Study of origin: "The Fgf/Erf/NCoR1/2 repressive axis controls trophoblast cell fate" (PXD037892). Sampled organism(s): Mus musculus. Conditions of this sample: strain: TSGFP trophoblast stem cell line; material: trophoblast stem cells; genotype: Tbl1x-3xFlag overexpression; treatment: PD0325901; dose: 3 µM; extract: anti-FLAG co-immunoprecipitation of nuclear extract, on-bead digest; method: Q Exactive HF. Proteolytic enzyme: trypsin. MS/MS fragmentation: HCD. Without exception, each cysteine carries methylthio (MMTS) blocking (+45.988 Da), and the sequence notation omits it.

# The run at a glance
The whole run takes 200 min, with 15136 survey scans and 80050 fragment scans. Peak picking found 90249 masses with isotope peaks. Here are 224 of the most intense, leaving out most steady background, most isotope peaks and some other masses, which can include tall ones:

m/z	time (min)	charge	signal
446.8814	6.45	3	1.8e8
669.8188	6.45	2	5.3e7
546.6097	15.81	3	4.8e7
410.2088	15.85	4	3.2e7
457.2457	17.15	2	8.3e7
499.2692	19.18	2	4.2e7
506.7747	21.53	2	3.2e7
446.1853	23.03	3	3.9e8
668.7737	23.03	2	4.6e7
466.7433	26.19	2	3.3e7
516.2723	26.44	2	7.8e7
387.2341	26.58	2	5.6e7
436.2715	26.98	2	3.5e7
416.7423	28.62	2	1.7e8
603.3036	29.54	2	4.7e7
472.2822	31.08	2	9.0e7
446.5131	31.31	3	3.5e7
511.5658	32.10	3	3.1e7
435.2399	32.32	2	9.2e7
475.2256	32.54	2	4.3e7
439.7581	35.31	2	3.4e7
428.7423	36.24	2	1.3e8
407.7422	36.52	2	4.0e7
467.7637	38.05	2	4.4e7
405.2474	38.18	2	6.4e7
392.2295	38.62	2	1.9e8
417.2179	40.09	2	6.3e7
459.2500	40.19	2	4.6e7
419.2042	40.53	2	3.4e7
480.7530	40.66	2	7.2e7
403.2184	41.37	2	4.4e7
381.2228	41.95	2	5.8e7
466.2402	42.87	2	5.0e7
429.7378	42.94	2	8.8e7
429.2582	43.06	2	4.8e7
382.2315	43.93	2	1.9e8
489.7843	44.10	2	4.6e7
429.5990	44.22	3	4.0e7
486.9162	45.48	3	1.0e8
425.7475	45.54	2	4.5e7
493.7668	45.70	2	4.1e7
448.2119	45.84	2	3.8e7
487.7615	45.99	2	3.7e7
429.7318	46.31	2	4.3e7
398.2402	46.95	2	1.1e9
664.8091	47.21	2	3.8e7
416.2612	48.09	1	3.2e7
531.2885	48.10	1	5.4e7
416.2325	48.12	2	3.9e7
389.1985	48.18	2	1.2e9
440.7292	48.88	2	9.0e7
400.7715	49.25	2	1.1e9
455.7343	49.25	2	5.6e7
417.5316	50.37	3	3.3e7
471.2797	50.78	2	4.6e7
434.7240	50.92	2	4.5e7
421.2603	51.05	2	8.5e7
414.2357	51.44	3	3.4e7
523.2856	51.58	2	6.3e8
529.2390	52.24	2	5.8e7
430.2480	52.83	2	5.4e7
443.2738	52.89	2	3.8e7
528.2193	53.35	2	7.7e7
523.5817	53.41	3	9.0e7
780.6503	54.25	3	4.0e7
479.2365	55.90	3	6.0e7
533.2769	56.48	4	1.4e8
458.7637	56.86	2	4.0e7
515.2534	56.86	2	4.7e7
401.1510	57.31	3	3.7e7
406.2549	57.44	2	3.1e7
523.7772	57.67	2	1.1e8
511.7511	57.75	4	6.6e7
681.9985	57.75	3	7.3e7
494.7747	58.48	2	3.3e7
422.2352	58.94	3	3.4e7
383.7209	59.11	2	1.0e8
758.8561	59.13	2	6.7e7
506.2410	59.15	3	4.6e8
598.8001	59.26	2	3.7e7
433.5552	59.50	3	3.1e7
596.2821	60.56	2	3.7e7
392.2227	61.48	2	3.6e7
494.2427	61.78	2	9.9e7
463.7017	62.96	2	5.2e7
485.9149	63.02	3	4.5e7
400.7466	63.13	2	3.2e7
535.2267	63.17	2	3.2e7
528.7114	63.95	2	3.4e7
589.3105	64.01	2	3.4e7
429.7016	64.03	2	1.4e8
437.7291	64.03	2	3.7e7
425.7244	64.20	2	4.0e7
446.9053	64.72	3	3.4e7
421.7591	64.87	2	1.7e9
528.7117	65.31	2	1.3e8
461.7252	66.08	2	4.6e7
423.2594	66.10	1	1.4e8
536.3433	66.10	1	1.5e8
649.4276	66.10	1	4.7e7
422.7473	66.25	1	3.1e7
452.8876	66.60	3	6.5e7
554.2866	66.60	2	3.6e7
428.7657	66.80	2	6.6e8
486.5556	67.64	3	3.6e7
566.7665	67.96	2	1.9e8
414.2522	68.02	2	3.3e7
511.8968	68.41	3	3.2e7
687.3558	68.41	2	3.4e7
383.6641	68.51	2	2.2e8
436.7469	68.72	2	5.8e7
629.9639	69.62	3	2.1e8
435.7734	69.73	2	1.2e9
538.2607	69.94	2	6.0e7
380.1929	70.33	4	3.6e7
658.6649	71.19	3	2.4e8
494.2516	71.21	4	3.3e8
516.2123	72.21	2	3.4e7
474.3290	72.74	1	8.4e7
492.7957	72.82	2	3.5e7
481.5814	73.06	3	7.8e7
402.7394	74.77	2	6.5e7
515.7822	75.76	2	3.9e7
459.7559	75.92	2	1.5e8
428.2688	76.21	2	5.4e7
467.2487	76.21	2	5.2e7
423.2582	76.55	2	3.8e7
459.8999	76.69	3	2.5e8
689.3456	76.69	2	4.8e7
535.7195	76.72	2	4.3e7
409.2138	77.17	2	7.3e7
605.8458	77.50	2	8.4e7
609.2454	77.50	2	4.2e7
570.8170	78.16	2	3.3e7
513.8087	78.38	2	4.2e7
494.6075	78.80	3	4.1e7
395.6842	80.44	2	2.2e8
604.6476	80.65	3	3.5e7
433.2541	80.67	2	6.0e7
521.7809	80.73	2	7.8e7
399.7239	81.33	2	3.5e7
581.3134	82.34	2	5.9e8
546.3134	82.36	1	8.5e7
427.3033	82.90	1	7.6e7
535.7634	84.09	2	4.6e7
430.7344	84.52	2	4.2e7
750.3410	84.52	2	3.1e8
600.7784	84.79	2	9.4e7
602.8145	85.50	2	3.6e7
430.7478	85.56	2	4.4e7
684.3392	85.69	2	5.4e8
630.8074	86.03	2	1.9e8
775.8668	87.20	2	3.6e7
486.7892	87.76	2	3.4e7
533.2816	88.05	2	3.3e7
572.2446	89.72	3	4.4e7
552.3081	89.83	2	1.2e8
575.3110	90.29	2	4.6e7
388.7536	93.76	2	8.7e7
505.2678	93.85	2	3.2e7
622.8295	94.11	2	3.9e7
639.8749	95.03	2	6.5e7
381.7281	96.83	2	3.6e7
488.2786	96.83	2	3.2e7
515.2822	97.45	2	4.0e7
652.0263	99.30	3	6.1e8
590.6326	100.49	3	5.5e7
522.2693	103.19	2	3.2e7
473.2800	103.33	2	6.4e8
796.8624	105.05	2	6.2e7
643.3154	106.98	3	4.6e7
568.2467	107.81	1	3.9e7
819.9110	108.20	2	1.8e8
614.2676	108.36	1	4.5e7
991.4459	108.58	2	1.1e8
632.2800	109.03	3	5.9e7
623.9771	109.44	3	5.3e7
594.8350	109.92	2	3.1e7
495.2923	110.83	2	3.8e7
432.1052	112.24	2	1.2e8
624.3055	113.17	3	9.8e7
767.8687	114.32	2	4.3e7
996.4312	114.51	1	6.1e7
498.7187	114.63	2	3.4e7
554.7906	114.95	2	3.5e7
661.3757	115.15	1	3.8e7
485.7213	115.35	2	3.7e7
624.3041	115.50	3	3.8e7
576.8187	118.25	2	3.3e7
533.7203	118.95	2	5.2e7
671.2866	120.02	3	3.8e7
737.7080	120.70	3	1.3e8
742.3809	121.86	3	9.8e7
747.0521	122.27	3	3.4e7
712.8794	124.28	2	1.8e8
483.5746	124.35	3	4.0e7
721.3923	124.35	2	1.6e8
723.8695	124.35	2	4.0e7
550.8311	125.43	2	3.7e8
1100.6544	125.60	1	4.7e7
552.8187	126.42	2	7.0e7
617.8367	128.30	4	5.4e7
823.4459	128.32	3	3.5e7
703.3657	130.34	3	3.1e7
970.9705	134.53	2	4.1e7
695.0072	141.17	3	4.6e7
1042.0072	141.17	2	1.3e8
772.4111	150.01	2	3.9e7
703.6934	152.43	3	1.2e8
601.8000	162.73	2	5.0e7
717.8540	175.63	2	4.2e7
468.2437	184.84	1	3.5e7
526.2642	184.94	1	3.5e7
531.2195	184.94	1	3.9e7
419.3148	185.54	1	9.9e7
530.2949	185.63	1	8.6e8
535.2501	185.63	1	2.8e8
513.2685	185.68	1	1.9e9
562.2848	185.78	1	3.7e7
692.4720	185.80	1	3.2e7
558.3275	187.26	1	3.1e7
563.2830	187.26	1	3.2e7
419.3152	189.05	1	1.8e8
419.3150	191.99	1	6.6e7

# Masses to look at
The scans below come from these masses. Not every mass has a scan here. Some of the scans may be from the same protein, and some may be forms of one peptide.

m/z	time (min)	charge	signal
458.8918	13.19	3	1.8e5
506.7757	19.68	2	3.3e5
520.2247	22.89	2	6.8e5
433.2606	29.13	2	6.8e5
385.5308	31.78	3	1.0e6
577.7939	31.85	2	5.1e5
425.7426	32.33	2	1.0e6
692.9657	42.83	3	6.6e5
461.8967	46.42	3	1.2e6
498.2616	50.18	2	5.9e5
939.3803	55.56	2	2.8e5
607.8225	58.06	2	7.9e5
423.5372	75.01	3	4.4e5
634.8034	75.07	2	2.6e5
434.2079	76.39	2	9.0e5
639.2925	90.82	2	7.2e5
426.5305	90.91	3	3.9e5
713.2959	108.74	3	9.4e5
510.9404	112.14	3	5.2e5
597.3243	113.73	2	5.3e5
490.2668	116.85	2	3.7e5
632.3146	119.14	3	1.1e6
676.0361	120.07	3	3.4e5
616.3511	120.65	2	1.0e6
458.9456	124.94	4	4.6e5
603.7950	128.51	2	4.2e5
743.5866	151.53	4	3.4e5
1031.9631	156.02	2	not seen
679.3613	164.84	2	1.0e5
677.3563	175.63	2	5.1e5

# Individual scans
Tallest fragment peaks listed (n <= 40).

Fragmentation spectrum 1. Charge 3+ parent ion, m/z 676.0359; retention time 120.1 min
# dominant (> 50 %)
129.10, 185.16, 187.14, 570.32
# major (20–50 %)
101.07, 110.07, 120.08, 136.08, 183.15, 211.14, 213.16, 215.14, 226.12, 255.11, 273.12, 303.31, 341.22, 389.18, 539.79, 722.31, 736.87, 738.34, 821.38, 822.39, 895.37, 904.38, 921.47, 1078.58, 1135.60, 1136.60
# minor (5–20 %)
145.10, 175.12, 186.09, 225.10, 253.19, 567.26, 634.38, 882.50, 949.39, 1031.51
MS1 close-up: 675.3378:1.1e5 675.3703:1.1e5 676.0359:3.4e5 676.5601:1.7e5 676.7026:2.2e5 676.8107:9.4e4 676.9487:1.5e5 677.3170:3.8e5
What it could be:
* HSVPDEGVPLLAQLPPTAGK: 0.90
Interpreted peaks: 570.32 (y6), 129.10 (y1-18), 821.38 (b8), 110.07 (Imm-H), 101.07 (Imm-Q), 722.31 (b7), 225.10 (b2), 1031.51 (b10), 882.50 (y9)

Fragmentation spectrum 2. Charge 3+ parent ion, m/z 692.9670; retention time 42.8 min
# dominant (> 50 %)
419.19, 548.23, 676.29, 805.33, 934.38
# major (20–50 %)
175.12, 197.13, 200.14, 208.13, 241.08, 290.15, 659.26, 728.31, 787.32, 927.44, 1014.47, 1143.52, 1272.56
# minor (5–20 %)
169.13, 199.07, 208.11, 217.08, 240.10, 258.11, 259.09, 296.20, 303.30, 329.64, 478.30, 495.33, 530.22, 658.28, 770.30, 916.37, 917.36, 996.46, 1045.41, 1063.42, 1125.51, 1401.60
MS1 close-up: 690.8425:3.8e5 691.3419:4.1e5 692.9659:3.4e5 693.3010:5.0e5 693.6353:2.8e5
What it could be:
* AKPVVSDDDSEEEQEEDR: 0.99
Interpreted peaks: 805.33 (y6), 548.23 (y4), 934.38 (y7), 676.29 (y5), 419.19 (y3), 290.15 (y2), 200.14 (b2), 175.12 (y1), 927.44 (b9), 1143.52 (b11), 197.13 (int. PV), 659.26 (y5-17), 241.08 (int. EE-18), 787.32 (y6-18), 1014.47 (b10), 1272.56 (b12), 1063.42 (y8), 169.13 (int. PV-28), 259.09 (int. EE), 495.33 (b5), 917.36 (y7-17), 217.08 (int. SE), 1125.51 (b11-18), 296.20 (int. PVV), 658.28 (y5-18), 240.10 (int. EQ-18), 996.46 (b10-18), 1401.60 (b13), 530.22 (y4-18), 258.11 (int. EQ), 329.64 (y5-18^2+), 1045.41 (y8-18), 478.30 (b5-17), 199.07 (int. SE-18)

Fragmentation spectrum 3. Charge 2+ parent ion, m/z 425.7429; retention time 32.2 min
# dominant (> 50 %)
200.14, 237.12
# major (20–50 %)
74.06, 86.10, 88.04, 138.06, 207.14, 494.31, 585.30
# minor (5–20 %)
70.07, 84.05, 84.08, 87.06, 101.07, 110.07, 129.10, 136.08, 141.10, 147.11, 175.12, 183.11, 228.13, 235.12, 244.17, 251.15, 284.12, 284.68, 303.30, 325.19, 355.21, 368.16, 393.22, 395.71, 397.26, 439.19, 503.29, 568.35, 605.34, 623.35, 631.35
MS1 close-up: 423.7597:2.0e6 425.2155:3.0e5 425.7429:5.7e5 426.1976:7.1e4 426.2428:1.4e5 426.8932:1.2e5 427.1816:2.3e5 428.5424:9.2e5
What it could be:
* NIEPHLK: 0.90
Interpreted peaks: 200.14 (a2), 86.10 (Imm-L/I), 494.31 (y4), 129.10 (y1-18), 84.08 (Imm-K-17), 397.26 (y3), 228.13 (b2), 605.34 (y5-18), 70.07 (Imm-P), 110.07 (Imm-H), 147.11 (y1), 84.05 (Imm-E-18), 623.35 (y5), 87.06 (a1)

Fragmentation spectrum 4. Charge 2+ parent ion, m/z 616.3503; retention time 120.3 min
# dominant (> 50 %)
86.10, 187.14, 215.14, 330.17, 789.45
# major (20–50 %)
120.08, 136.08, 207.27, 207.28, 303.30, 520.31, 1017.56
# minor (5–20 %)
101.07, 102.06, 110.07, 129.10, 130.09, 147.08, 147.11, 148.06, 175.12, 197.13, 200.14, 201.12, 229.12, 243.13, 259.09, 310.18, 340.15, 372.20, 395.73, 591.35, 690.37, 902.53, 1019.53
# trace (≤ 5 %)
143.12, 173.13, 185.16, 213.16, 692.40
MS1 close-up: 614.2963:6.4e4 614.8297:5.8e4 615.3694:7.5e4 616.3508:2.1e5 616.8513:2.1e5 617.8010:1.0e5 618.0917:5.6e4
What it could be:
* TLDLPTAPLYK: 0.99
Interpreted peaks: 187.14 (a2), 330.17 (b3), 789.45 (y7), 86.10 (Imm-L/I), 215.14 (b2), 520.31 (y4), 1017.56 (y9), 136.08 (Imm-Y), 201.12 (int. LD-28), 129.10 (y1-18), 147.11 (y1), 902.53 (y8), 310.18 (y2), 197.13 (b2-18), 229.12 (int. LD), 591.35 (y5), 130.09 (y1-17), 692.40 (y6)

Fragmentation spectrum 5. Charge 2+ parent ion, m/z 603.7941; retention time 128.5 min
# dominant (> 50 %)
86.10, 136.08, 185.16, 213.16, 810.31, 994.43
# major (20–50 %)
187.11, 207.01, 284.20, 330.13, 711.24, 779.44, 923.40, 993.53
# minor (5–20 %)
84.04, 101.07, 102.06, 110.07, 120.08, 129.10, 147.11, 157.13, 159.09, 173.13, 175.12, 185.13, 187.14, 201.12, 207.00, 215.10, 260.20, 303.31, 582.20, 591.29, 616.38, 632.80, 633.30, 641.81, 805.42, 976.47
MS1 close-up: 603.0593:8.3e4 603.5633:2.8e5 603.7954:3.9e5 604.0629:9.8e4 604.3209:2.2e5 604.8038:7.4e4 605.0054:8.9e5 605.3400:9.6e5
What it could be:
* VLALVEECER: 0.99
Interpreted peaks: 86.10 (Imm-L/I), 994.43 (y8), 185.16 (a2), 213.16 (b2), 810.31 (y6), 711.24 (y5), 284.20 (b3), 923.40 (y7), 175.12 (y1), 102.06 (Imm-E), 582.20 (y4), 185.13 (int. LA), 84.04 (Imm-E-18), 157.13 (int. LA-28)
Probable second peptide in the scan: DVDVYSQILR (2+, m/z 604.32): 215.10 (b2), 330.13 (b3), 616.38 (y5), 779.44 (y6), 993.53 (y8)

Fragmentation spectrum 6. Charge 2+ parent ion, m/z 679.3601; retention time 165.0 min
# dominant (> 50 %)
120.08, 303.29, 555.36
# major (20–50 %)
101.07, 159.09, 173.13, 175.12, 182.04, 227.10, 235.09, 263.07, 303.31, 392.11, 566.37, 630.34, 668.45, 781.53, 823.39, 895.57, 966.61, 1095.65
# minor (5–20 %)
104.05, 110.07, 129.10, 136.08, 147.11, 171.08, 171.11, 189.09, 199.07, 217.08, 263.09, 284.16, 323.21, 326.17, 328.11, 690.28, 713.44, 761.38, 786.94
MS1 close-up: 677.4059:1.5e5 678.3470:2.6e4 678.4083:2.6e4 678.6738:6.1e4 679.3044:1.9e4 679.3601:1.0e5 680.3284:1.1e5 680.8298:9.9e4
What it could be:
* DM[+15.9949]EANLLPGLLR: 0.99
Interpreted peaks: 555.36 (y5), 668.45 (y6), 175.12 (y1), 895.57 (y8), 263.07 (b2), 1095.65 (y10), 781.53 (y7), 966.61 (y9), 392.11 (b3), 199.07 (b2-64), 690.28 (b6), 104.05 (Imm-M), 328.11 (b3-64)

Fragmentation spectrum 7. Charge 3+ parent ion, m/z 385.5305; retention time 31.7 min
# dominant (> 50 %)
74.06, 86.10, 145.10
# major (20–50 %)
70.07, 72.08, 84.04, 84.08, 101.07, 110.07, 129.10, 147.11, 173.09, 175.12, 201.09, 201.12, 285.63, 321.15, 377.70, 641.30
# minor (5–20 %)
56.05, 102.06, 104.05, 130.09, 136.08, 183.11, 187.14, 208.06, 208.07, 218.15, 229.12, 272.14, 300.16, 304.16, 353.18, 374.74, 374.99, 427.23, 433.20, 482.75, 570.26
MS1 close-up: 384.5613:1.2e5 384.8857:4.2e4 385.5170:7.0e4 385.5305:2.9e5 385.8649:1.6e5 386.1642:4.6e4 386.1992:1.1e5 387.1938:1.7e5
What it could be:
* TAEVLAHEER: 0.99
Interpreted peaks: 145.10 (a2), 86.10 (Imm-L/I), 74.06 (a1), 110.07 (Imm-H), 173.09 (b2), 285.63 (y4^2+), 201.12 (int. EV-28), 175.12 (y1), 72.08 (Imm-V), 377.70 (y6^2+), 84.04 (Imm-E-18), 201.09 (int. AE), 641.30 (y5), 321.15 (y5^2+), 102.06 (Imm-E), 570.26 (y4), 229.12 (int. EV), 433.20 (y3), 304.16 (y2), 482.75 (y8-18^2+), 427.23 (y7^2+), 300.16 (int. AEV)

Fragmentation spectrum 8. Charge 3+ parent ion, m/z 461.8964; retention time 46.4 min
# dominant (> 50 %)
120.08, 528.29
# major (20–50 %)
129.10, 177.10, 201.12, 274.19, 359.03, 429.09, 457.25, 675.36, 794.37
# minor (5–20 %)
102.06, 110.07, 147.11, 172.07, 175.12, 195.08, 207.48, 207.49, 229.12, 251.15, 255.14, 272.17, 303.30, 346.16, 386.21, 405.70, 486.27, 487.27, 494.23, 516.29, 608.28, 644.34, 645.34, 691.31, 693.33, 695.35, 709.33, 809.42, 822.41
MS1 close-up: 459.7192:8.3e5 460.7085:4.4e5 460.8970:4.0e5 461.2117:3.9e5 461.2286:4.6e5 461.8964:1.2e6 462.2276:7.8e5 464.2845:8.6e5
What it could be:
* HLQDNTFAANPR: 0.99
Interpreted peaks: 120.08 (Imm-F), 528.29 (y5), 457.25 (y4), 675.36 (y6), 175.12 (y1), 251.15 (b2), 691.31 (b6-18), 709.33 (b6), 110.07 (Imm-H), 608.28 (b5), 255.14 (y2-17), 272.17 (y2), 494.23 (b4), 386.21 (y3), 346.16 (b6-18^2+)

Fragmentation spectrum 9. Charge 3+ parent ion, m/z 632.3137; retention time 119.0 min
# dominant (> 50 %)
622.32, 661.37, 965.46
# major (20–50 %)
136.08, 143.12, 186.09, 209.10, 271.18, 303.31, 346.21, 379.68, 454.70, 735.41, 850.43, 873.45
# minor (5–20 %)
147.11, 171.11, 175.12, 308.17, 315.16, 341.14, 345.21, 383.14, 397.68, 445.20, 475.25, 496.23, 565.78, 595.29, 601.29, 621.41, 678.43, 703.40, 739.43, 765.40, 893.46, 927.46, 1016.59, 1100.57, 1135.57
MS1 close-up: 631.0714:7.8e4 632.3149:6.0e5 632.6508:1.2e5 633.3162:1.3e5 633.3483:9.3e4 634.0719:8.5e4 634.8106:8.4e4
What it could be:
* AHVSPHEMLQAVVLCSK: 0.99
Interpreted peaks: 379.68 (b7^2+), 209.10 (b2), 147.11 (y1), 445.20 (b8^2+), 893.46 (y8), 565.78 (b10^2+), 383.14 (y3), 601.29 (b11^2+), 765.40 (y7), 595.29 (y5), 308.17 (b3), 315.16 (b6^2+), 496.23 (y4)

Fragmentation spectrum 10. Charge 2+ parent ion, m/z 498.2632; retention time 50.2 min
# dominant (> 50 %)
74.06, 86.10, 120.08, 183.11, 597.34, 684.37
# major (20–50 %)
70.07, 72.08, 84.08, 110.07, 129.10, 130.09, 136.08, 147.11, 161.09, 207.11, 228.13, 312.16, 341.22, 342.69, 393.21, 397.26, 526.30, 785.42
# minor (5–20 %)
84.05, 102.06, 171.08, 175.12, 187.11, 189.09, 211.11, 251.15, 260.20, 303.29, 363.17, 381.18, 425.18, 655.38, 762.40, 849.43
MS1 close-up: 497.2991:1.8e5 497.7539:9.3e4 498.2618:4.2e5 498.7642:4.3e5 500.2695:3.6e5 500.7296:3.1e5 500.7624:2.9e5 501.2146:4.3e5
What it could be:
* [-17.0265]-QVTSAEHLK: 0.99
Interpreted peaks: 86.10 (Imm-L/I), 183.11 (a2), 74.06 (Imm-T), 684.37 (y6), 597.34 (y5), 147.11 (y1), 393.21 (y7^2+), 129.10 (y1-18), 312.16 (b3), 84.08 (Imm-K-17), 342.69 (y6^2+), 110.07 (Imm-H), 130.09 (y1-17), 526.30 (y4), 785.42 (y7), 161.09 (int. TS-28), 72.08 (Imm-V), 397.26 (y3), 381.18 (b4-18), 260.20 (y2), 189.09 (int. TS), 211.11 (b2), 251.15 (int. HL), 102.06 (Imm-E), 84.05 (a1), 171.08 (int. TS-18), 425.18 (int. SAEH)

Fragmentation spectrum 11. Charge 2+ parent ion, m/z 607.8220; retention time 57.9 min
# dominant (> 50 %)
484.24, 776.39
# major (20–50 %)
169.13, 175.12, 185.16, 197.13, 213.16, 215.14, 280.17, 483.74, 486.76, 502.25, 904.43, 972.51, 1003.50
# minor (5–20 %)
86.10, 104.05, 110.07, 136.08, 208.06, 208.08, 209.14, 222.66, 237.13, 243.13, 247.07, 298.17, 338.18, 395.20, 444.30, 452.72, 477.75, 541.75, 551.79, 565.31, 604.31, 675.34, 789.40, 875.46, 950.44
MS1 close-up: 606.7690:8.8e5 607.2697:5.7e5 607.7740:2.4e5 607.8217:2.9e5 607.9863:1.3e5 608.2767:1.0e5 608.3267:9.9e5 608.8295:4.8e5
What it could be:
* EIPVTAAQETR: 0.99
Interpreted peaks: 776.39 (y7), 486.76 (y9^2+), 972.51 (y9), 215.14 (a2), 175.12 (y1), 675.34 (y6), 86.10 (Imm-L/I), 604.31 (y5), 477.75 (y9-18^2+), 875.46 (y8), 298.17 (int. PVT), 243.13 (b2)
Probable second peptide in the scan: LVVDSHVQYR (2+, m/z 608.33): 213.16 (b2), 338.18 (y2), 565.31 (y4), 789.40 (y6), 904.43 (y7), 1003.50 (y8)

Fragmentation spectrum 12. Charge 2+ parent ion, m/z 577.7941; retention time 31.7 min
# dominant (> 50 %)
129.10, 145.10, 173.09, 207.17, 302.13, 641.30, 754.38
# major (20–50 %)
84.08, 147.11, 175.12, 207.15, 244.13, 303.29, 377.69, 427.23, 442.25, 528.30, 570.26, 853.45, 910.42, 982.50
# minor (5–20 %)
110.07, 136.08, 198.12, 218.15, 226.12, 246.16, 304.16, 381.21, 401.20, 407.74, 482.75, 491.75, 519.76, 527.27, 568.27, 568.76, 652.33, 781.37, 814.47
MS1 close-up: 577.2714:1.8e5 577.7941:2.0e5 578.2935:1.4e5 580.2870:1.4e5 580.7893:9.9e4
The same neutral mass as scan 7, in a different charge state and at about the same time. The peaks in common include scan 7's b2, y1, y2, y4, y5, y6^2+ and y7^2+.
What it could be:
* TAEVLAHEER: 0.99
Interpreted peaks: 754.38 (y6), 173.09 (b2), 302.13 (b3), 641.30 (y5), 145.10 (a2), 570.26 (y4), 853.45 (y7), 982.50 (y8), 377.69 (y6^2+), 427.23 (y7^2+), 175.12 (y1), 401.20 (b4), 491.75 (y8^2+), 304.16 (y2), 110.07 (Imm-H), 527.27 (y9^2+), 482.75 (y8-18^2+)

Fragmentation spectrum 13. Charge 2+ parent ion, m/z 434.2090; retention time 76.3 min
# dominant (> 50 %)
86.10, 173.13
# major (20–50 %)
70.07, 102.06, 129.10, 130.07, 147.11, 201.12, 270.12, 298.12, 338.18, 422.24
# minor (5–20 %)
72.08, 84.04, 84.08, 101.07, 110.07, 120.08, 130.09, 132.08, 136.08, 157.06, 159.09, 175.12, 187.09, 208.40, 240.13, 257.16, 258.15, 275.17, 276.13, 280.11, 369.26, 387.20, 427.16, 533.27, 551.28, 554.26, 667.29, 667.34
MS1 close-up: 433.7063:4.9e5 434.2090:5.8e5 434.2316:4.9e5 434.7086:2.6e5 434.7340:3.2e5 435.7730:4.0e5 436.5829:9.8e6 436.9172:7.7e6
What it could be: no peptide assigned

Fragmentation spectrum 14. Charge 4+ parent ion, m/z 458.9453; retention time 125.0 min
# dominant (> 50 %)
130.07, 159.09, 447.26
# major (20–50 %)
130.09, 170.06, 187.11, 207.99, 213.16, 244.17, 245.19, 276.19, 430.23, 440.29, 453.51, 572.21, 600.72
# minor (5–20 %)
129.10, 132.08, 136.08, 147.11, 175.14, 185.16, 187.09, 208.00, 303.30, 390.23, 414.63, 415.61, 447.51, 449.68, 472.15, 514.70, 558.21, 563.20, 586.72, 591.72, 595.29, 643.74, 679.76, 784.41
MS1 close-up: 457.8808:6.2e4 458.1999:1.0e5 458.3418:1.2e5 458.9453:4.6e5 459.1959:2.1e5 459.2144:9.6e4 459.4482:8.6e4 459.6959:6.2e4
What it could be: unidentified

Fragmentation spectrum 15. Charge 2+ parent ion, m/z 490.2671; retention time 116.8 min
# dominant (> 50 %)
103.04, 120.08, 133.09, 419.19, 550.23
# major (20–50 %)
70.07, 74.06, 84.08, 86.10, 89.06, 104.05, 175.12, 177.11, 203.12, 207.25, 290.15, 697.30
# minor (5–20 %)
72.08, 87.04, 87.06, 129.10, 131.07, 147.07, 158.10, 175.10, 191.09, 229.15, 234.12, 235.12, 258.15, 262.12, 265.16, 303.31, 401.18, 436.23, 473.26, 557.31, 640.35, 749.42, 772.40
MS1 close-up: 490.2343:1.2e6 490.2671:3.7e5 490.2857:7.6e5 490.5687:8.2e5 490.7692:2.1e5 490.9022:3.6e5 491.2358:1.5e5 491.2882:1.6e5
What it could be:
* MVNFDIIK: 0.60
Interpreted peaks: 120.08 (Imm-F), 104.05 (Imm-M), 203.12 (a2), 86.10 (Imm-L/I), 84.08 (Imm-K-17), 87.06 (Imm-N), 749.42 (y6), 129.10 (y1-18), 72.08 (Imm-V)
Probable second peptide in the scan: KEWLTNFMEDR (3+, m/z 490.23): 175.12 (y1), 258.15 (b2), 290.15 (y2), 419.19 (y3), 550.23 (y4), 557.31 (b4), 697.30 (y5), 772.40 (b6)

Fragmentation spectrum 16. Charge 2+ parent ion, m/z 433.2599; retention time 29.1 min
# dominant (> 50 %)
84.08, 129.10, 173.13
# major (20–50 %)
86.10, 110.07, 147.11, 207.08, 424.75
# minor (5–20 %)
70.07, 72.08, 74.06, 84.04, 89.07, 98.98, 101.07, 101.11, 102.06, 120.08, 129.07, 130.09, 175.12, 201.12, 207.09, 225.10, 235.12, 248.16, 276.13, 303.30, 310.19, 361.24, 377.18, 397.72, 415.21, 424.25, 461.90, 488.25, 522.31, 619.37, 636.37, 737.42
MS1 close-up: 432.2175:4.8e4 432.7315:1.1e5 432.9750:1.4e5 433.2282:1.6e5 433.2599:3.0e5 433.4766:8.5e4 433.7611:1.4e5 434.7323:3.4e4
What it could be:
* KTFQITK: 0.99
Interpreted peaks: 84.08 (Imm-K-17), 129.10 (y1-18), 86.10 (Imm-L/I), 147.11 (y1), 424.75 (p-17^2+), 84.04 (Imm-Q-17), 130.09 (y1-17), 101.07 (Imm-Q), 737.42 (y6), 248.16 (y2), 636.37 (y5), 377.18 (int. TFQ), 488.25 (b4-17), 101.11 (a1), 120.08 (Imm-F), 424.25 (p-18^2+), 74.06 (Imm-T), 361.24 (y3)

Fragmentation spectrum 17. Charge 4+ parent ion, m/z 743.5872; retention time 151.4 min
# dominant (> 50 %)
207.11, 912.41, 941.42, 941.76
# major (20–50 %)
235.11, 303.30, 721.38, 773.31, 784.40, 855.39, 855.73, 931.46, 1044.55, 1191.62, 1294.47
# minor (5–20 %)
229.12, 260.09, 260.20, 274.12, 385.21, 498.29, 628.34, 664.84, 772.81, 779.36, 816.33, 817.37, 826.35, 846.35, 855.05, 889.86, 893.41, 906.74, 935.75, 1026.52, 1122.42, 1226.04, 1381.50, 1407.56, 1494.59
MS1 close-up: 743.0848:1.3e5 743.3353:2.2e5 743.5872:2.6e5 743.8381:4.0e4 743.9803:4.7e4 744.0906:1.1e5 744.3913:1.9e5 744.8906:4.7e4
What it could be:
* FSGDLDDQTCREDLHFLFSNHGEIK at M+2: 0.99
Interpreted peaks: 941.76 (y24^3+ isotope), 207.11 (a2), 912.41 (y23^3+), 941.42 (y24^3+), 1191.62 (y10), 1044.55 (y9), 931.46 (y8), 235.11 (b2), 721.38 (y12^2+), 784.40 (y7), 260.20 (y2), 664.84 (y11^2+), 817.37 (y20^3+), 889.86 (b15^2+), 260.09 (int. SGD), 893.41 (y22^3+), 274.12 (b3-18), 229.12 (int. DL)

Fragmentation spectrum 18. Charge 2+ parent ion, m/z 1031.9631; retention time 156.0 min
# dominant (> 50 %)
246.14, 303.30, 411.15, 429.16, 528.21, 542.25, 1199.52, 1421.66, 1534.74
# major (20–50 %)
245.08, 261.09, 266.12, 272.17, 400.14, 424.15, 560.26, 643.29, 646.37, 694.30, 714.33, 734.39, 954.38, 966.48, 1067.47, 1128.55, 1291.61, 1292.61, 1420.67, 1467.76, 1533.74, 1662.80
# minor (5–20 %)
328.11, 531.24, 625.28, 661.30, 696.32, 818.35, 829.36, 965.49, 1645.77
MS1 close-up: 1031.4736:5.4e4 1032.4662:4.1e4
What it could be:
* ICHQIEYYFGDFNLPR at M+2: 0.50
* ICHQ[+0.9840]IEYYFGDFNLPR at M+1: 0.40
Interpreted peaks (best match): 1534.74 (y12 isotope), 528.21 (b4), 400.14 (b3), 1292.61 (y10 isotope), 1128.55 (y9), 646.37 (y5), 245.08 (b2-18), 1533.74 (y12), 966.48 (y8 isotope), 1291.61 (y10), 272.17 (y2), 965.49 (y8)

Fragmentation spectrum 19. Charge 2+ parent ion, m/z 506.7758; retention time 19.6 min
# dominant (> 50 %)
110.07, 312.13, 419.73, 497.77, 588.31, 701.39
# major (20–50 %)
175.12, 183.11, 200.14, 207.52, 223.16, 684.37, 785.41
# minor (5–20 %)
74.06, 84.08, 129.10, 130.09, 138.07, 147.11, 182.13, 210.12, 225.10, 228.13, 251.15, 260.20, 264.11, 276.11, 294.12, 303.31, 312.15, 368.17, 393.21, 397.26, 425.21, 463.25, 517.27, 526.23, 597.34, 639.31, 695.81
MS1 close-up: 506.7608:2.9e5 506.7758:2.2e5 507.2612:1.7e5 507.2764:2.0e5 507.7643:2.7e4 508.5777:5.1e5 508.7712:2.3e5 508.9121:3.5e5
Against scan 10, the neutral mass is about 17.03 Da heavier. The peaks in common include that scan's y1, y2, y3, y5, y6, y7 and y7^2+. Moved by the same mass: that scan's b2 to 228.13.
What it could be:
* QVTSAEHLK: 0.99
Interpreted peaks: 110.07 (Imm-H), 497.77 (p-18^2+), 785.41 (y7), 200.14 (a2), 684.37 (y6), 147.11 (y1), 368.17 (b7-18^2+), 597.34 (y5), 84.08 (Imm-K-17), 129.10 (y1-18), 393.21 (y7^2+), 210.12 (b2-18), 425.21 (b8-17^2+), 74.06 (Imm-T), 397.26 (y3), 260.20 (y2), 228.13 (b2), 130.09 (y1-17), 312.15 (b3-17)

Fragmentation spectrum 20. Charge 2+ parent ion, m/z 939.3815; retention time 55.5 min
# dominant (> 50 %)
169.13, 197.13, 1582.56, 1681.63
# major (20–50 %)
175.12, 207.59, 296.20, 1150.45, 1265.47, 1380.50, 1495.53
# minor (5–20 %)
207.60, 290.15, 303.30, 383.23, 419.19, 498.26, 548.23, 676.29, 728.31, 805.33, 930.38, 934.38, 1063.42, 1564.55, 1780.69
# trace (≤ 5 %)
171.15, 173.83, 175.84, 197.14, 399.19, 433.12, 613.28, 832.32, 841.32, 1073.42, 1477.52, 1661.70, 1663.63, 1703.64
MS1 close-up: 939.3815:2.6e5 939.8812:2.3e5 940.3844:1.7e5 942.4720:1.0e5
Against scan 2, this peptide measures about 199.13 Da lighter. Shared peaks include scan 2's y1, y2, y3, y4, y5, y6, y7 and y8. Shifted by that mass: scan 2's b5 to 296.20 (b3 here), b9 to 728.31 (b7 here), b12 to 1073.42 (b10 here).
What it could be:
* PVVSDDDSEEEQEEDR: 0.99
Interpreted peaks: 197.13 (b2), 1582.56 (y13), 1681.63 (y14), 169.13 (a2), 296.20 (b3), 1150.45 (y9), 1495.53 (y12), 1265.47 (y10), 1380.50 (y11), 175.12 (y1), 934.38 (y7), 930.38 (p-18^2+), 805.33 (y6), 1063.42 (y8), 419.19 (y3), 548.23 (y4), 1564.55 (y13-18), 676.29 (y5), 290.15 (y2), 1780.69 (y15), 498.26 (b5), 383.23 (b4), 728.31 (b7), 613.28 (b6), 1663.63 (y14-18), 841.32 (y14^2+), 1073.42 (b10), 433.12 (int. SDDD), 1477.52 (y12-18), 1703.64 (b15), 832.32 (y14-18^2+)

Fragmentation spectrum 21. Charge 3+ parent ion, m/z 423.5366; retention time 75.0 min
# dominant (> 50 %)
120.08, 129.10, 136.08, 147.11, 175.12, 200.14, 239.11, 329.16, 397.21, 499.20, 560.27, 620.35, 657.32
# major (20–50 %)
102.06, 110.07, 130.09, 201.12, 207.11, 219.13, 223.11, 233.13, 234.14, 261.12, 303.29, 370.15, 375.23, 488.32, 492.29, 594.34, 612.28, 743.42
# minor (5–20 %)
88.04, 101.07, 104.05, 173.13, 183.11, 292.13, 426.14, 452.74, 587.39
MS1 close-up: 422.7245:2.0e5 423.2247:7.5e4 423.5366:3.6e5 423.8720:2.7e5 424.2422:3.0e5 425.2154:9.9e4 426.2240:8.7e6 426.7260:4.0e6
What it could be:
* THMELPYYSK: 0.99
Interpreted peaks: 499.20 (b4), 136.08 (Imm-Y), 147.11 (y1), 239.11 (b2), 329.16 (y5^2+), 657.32 (y5), 129.10 (y1-18), 397.21 (y3), 560.27 (y4), 234.14 (y2), 370.15 (b3), 612.28 (b5), 261.12 (int. PY), 130.09 (y1-17), 233.13 (int. PY-28), 102.06 (Imm-E), 110.07 (Imm-H), 104.05 (Imm-M)

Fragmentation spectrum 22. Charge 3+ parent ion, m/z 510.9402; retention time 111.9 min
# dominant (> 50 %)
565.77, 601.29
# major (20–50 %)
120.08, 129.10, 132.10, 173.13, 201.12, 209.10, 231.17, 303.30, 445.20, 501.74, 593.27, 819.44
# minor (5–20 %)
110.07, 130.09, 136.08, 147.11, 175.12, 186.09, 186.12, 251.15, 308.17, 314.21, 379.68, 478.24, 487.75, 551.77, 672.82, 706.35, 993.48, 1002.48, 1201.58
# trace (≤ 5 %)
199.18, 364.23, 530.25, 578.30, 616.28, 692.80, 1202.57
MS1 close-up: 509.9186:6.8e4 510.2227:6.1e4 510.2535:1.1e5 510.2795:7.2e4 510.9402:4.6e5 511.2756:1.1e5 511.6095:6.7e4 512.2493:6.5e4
Compared with scan 9, this peptide measures about 364.12 Da lighter. The peaks in common include scan 9's b2, b3, b7^2+, b8^2+, b10^2+ and b11^2+. Moved by the same mass: scan 9's y4 to 132.10 (y1 here), y5 to 231.17 (y2 here).
What it could be:
* AHVSPHEMLQAVVL: 0.99
Interpreted peaks: 565.77 (b10^2+), 601.29 (b11^2+), 132.10 (y1), 501.74 (b9^2+), 445.20 (b8^2+), 209.10 (b2), 231.17 (y2), 379.68 (b7^2+), 110.07 (Imm-H), 1002.48 (b9), 308.17 (b3), 1201.58 (b11)

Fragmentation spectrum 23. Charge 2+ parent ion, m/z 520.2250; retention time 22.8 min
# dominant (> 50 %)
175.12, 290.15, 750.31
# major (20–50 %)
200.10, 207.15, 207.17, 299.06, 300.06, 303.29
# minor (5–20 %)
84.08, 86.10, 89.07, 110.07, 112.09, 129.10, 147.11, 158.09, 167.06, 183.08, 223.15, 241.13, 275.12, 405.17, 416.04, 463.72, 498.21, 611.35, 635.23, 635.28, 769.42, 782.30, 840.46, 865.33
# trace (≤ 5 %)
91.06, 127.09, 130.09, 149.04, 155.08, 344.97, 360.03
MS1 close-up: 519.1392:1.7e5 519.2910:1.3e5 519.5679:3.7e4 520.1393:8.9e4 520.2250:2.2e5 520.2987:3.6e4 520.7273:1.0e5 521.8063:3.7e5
What it could be:
* TRFDDDDR: 0.99
Interpreted peaks: 290.15 (y2), 750.31 (b6), 175.12 (y1), 782.30 (y6), 241.13 (b2-17), 635.28 (b5), 405.17 (y3), 865.33 (b7), 112.09 (Imm-R-17), 158.09 (y1-17), 635.23 (y5)

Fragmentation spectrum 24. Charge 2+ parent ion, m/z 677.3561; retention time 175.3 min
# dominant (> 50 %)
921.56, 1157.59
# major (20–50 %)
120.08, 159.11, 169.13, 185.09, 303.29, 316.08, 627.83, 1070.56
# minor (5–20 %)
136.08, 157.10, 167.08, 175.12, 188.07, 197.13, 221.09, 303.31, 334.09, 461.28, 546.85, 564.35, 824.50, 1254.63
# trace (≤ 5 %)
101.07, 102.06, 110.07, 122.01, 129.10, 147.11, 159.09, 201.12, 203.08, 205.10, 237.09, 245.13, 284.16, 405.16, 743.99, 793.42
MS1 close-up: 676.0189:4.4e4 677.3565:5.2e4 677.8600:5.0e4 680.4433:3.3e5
What it could be:
* VPSCPFIYIIR: 0.99
Interpreted peaks: 921.56 (y7), 1157.59 (y9), 1070.56 (y8), 120.08 (Imm-F), 316.08 (int. PSC-18), 169.13 (a2), 185.09 (int. PS), 627.83 (y10^2+), 197.13 (b2), 334.09 (int. PSC), 564.35 (y4), 157.10 (int. PS-28), 136.08 (Imm-Y), 175.12 (y1), 824.50 (y6), 167.08 (int. PS-18), 1254.63 (y10), 461.28 (y7^2+), 284.16 (b3), 245.13 (int. PF)

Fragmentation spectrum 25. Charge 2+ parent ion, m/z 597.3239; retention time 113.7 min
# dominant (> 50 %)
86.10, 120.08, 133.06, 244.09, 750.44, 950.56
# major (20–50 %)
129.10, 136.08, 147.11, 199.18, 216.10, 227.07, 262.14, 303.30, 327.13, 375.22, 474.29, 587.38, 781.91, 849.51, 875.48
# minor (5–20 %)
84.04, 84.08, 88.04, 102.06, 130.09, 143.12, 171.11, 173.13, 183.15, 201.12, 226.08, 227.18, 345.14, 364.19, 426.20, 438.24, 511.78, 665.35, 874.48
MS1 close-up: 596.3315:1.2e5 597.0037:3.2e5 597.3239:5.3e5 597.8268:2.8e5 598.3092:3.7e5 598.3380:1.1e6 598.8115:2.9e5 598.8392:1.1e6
What it could be:
* DQTVYIVLDK: 0.99
Interpreted peaks: 86.10 (Imm-L/I), 244.09 (b2), 750.44 (y6), 950.56 (y8), 327.13 (b3-18), 474.29 (y4), 849.51 (y7), 129.10 (y1-18), 375.22 (y3), 227.07 (b2-17), 147.11 (y1), 136.08 (Imm-Y), 587.38 (y5), 216.10 (a2), 262.14 (y2), 345.14 (b3), 201.12 (int. TV), 84.08 (Imm-K-17), 426.20 (b4-18), 88.04 (a1), 84.04 (Imm-Q-17), 364.19 (int. TVY), 226.08 (b2-18), 173.13 (int. TV-28), 130.09 (y1-17)

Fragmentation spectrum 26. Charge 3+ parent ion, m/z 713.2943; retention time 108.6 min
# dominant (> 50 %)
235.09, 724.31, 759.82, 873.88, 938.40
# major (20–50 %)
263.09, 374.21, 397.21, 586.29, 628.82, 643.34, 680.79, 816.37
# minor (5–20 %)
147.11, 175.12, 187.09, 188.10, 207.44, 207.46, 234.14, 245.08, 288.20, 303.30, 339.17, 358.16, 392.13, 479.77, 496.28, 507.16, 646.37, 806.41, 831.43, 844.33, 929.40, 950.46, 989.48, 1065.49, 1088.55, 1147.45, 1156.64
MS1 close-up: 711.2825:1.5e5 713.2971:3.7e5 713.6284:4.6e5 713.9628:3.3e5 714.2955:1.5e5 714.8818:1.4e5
What it could be:
* CLEDLASGRPECGEPDAQR: 0.99
Interpreted peaks: 759.82 (y14^2+), 235.09 (a2), 938.40 (y17^2+), 724.31 (y13^2+), 873.88 (y16^2+), 816.37 (y15^2+), 263.09 (b2), 374.21 (y3), 680.79 (y12^2+), 586.29 (y5), 1147.45 (y10), 507.16 (b4), 929.40 (y17-18^2+), 175.12 (y1), 358.16 (int. LED), 392.13 (b3), 245.08 (b2-18)

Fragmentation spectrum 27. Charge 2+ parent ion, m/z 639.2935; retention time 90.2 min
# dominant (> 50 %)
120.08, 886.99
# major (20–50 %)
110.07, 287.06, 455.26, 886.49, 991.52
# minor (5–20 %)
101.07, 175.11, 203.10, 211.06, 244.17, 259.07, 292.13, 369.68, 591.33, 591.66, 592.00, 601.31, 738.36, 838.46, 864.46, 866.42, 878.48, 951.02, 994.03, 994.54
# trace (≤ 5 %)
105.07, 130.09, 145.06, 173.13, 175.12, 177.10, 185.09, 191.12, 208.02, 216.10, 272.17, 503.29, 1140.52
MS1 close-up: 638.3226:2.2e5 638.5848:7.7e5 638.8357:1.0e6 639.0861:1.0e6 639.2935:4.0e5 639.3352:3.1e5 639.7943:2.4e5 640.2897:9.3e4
What it could be:
* HCPYLDTINR: 0.90
Interpreted peaks: 991.52 (y8), 287.06 (b2), 110.07 (Imm-H), 259.07 (a2), 503.29 (y4), 1140.52 (y9), 175.12 (y1)

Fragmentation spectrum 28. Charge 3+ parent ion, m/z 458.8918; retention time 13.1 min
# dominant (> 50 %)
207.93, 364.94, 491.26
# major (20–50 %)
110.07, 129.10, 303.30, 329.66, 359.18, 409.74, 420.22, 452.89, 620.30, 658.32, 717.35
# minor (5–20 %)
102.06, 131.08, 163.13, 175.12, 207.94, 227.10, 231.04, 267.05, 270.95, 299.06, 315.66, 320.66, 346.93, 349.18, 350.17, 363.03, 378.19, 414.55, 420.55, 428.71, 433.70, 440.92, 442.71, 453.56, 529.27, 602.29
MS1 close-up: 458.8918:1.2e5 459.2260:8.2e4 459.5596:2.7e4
What it could be:
* DREKEPEAASSR: 0.99
Interpreted peaks: 491.26 (y5), 359.18 (y7^2+), 620.30 (y6), 658.32 (b5), 717.35 (y7), 420.22 (y4), 452.89 (p-18^3+), 329.66 (b5^2+), 320.66 (b5-18^2+), 227.10 (int. EP), 442.71 (b7^2+), 420.55 (y11^3+), 378.19 (b6^2+), 349.18 (y3), 529.27 (b4), 433.70 (b7-18^2+), 175.12 (y1), 350.17 (y7-18^2+), 602.29 (y6-18), 102.06 (Imm-E)

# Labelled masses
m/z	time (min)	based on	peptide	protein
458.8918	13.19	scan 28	DREKEPEAASSR	Usp39
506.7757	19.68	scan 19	QVTSAEHLK	Orc5
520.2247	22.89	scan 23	TRFDDDDR	Ssb
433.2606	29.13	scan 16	KTFQITK	Usp39 (or a close relative)
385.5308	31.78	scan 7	TAEVLAHEER	Tfip11
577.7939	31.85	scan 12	TAEVLAHEER	Tfip11
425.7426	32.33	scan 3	NIEPHLK	Orc5
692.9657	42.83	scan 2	AKPVVSDDDSEEEQEEDR	Smarca4
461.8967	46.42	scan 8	HLQDNTFAANPR	Nup85
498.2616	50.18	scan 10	[-17.0265]-QVTSAEHLK	Orc5
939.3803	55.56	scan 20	PVVSDDDSEEEQEEDR	Smarca4
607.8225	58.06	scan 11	EIPVTAAQETR	Senp1
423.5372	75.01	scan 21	THMELPYYSK	Orc5
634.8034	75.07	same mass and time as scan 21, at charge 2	THMELPYYSK	Orc5
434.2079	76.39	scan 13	unknown	-
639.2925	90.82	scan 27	HCPYLDTINR	Usp39
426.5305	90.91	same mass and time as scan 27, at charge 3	HCPYLDTINR	Usp39
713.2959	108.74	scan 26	CLEDLASGRPECGEPDAQR	Nup85
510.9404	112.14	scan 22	AHVSPHEMLQAVVL	Usp39
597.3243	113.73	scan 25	DQTVYIVLDK	Orc5
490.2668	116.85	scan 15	MVNFDIIK (uncertain)	Orc5, if the peptide is right
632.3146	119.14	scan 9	AHVSPHEMLQAVVLCSK	Usp39
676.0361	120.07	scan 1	HSVPDEGVPLLAQLPPTAGK	Tfip11
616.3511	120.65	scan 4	TLDLPTAPLYK	Usp39
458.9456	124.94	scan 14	unknown	-
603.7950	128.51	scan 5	VLALVEECER	Tfip11
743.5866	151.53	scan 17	FSGDLDDQTCREDLHFLFSNHGEIK at M+2	Ssb
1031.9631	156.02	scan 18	ICHQIEYYFGDFNLPR at M+2 (uncertain)	Ssb
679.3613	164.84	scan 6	DM[+15.9949]EANLLPGLLR	Orc5
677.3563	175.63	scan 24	VPSCPFIYIIR	Nup85

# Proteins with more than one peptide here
- Scans 1, 5, 7 and 12: 3 peptides of Tuftelin-interacting protein 11 (Tfip11, Q9ERA6). These scans cover residues 290-309, 360-369 and 377-386 of its 838 residues.
- Scans 2 and 20: 2 peptides of SWI/SNF-related matrix-associated actin-dependent regulator of chromatin subfamily A member 4 (Smarca4, Q3TKT4). These scans cover residues 1588-1605 of its 1613 residues.
- Scans 3, 6, 10, 19, 21 and 25: 5 peptides of Origin recognition complex subunit 5 (Orc5, Q9WUV0). These scans cover residues 108-126, 132-143, 256-262 and 298-307 of its 435 residues. Scan 15 may belong here too.
- Scans 4, 9, 16, 22, 27 and 28: 6 peptides of Ubiquitin carboxyl-terminal hydrolase 39 (Usp39, Q3TIX9). These scans cover residues 33-44, 103-112, 291-314 and 391-401 of its 564 residues. 1 of the peptides could also come from a close relative.
- Scans 8, 24 and 26: 3 peptides of Nuclear pore complex protein Nup85 (Nup85, Q8R480). These scans cover residues 48-58, 268-279 and 603-621 of its 656 residues.
- Scans 17, 18 and 23: 3 peptides of Lupus La protein homolog (Ssb, P32067). These scans cover residues 17-32, 235-259 and 377-384 of its 415 residues.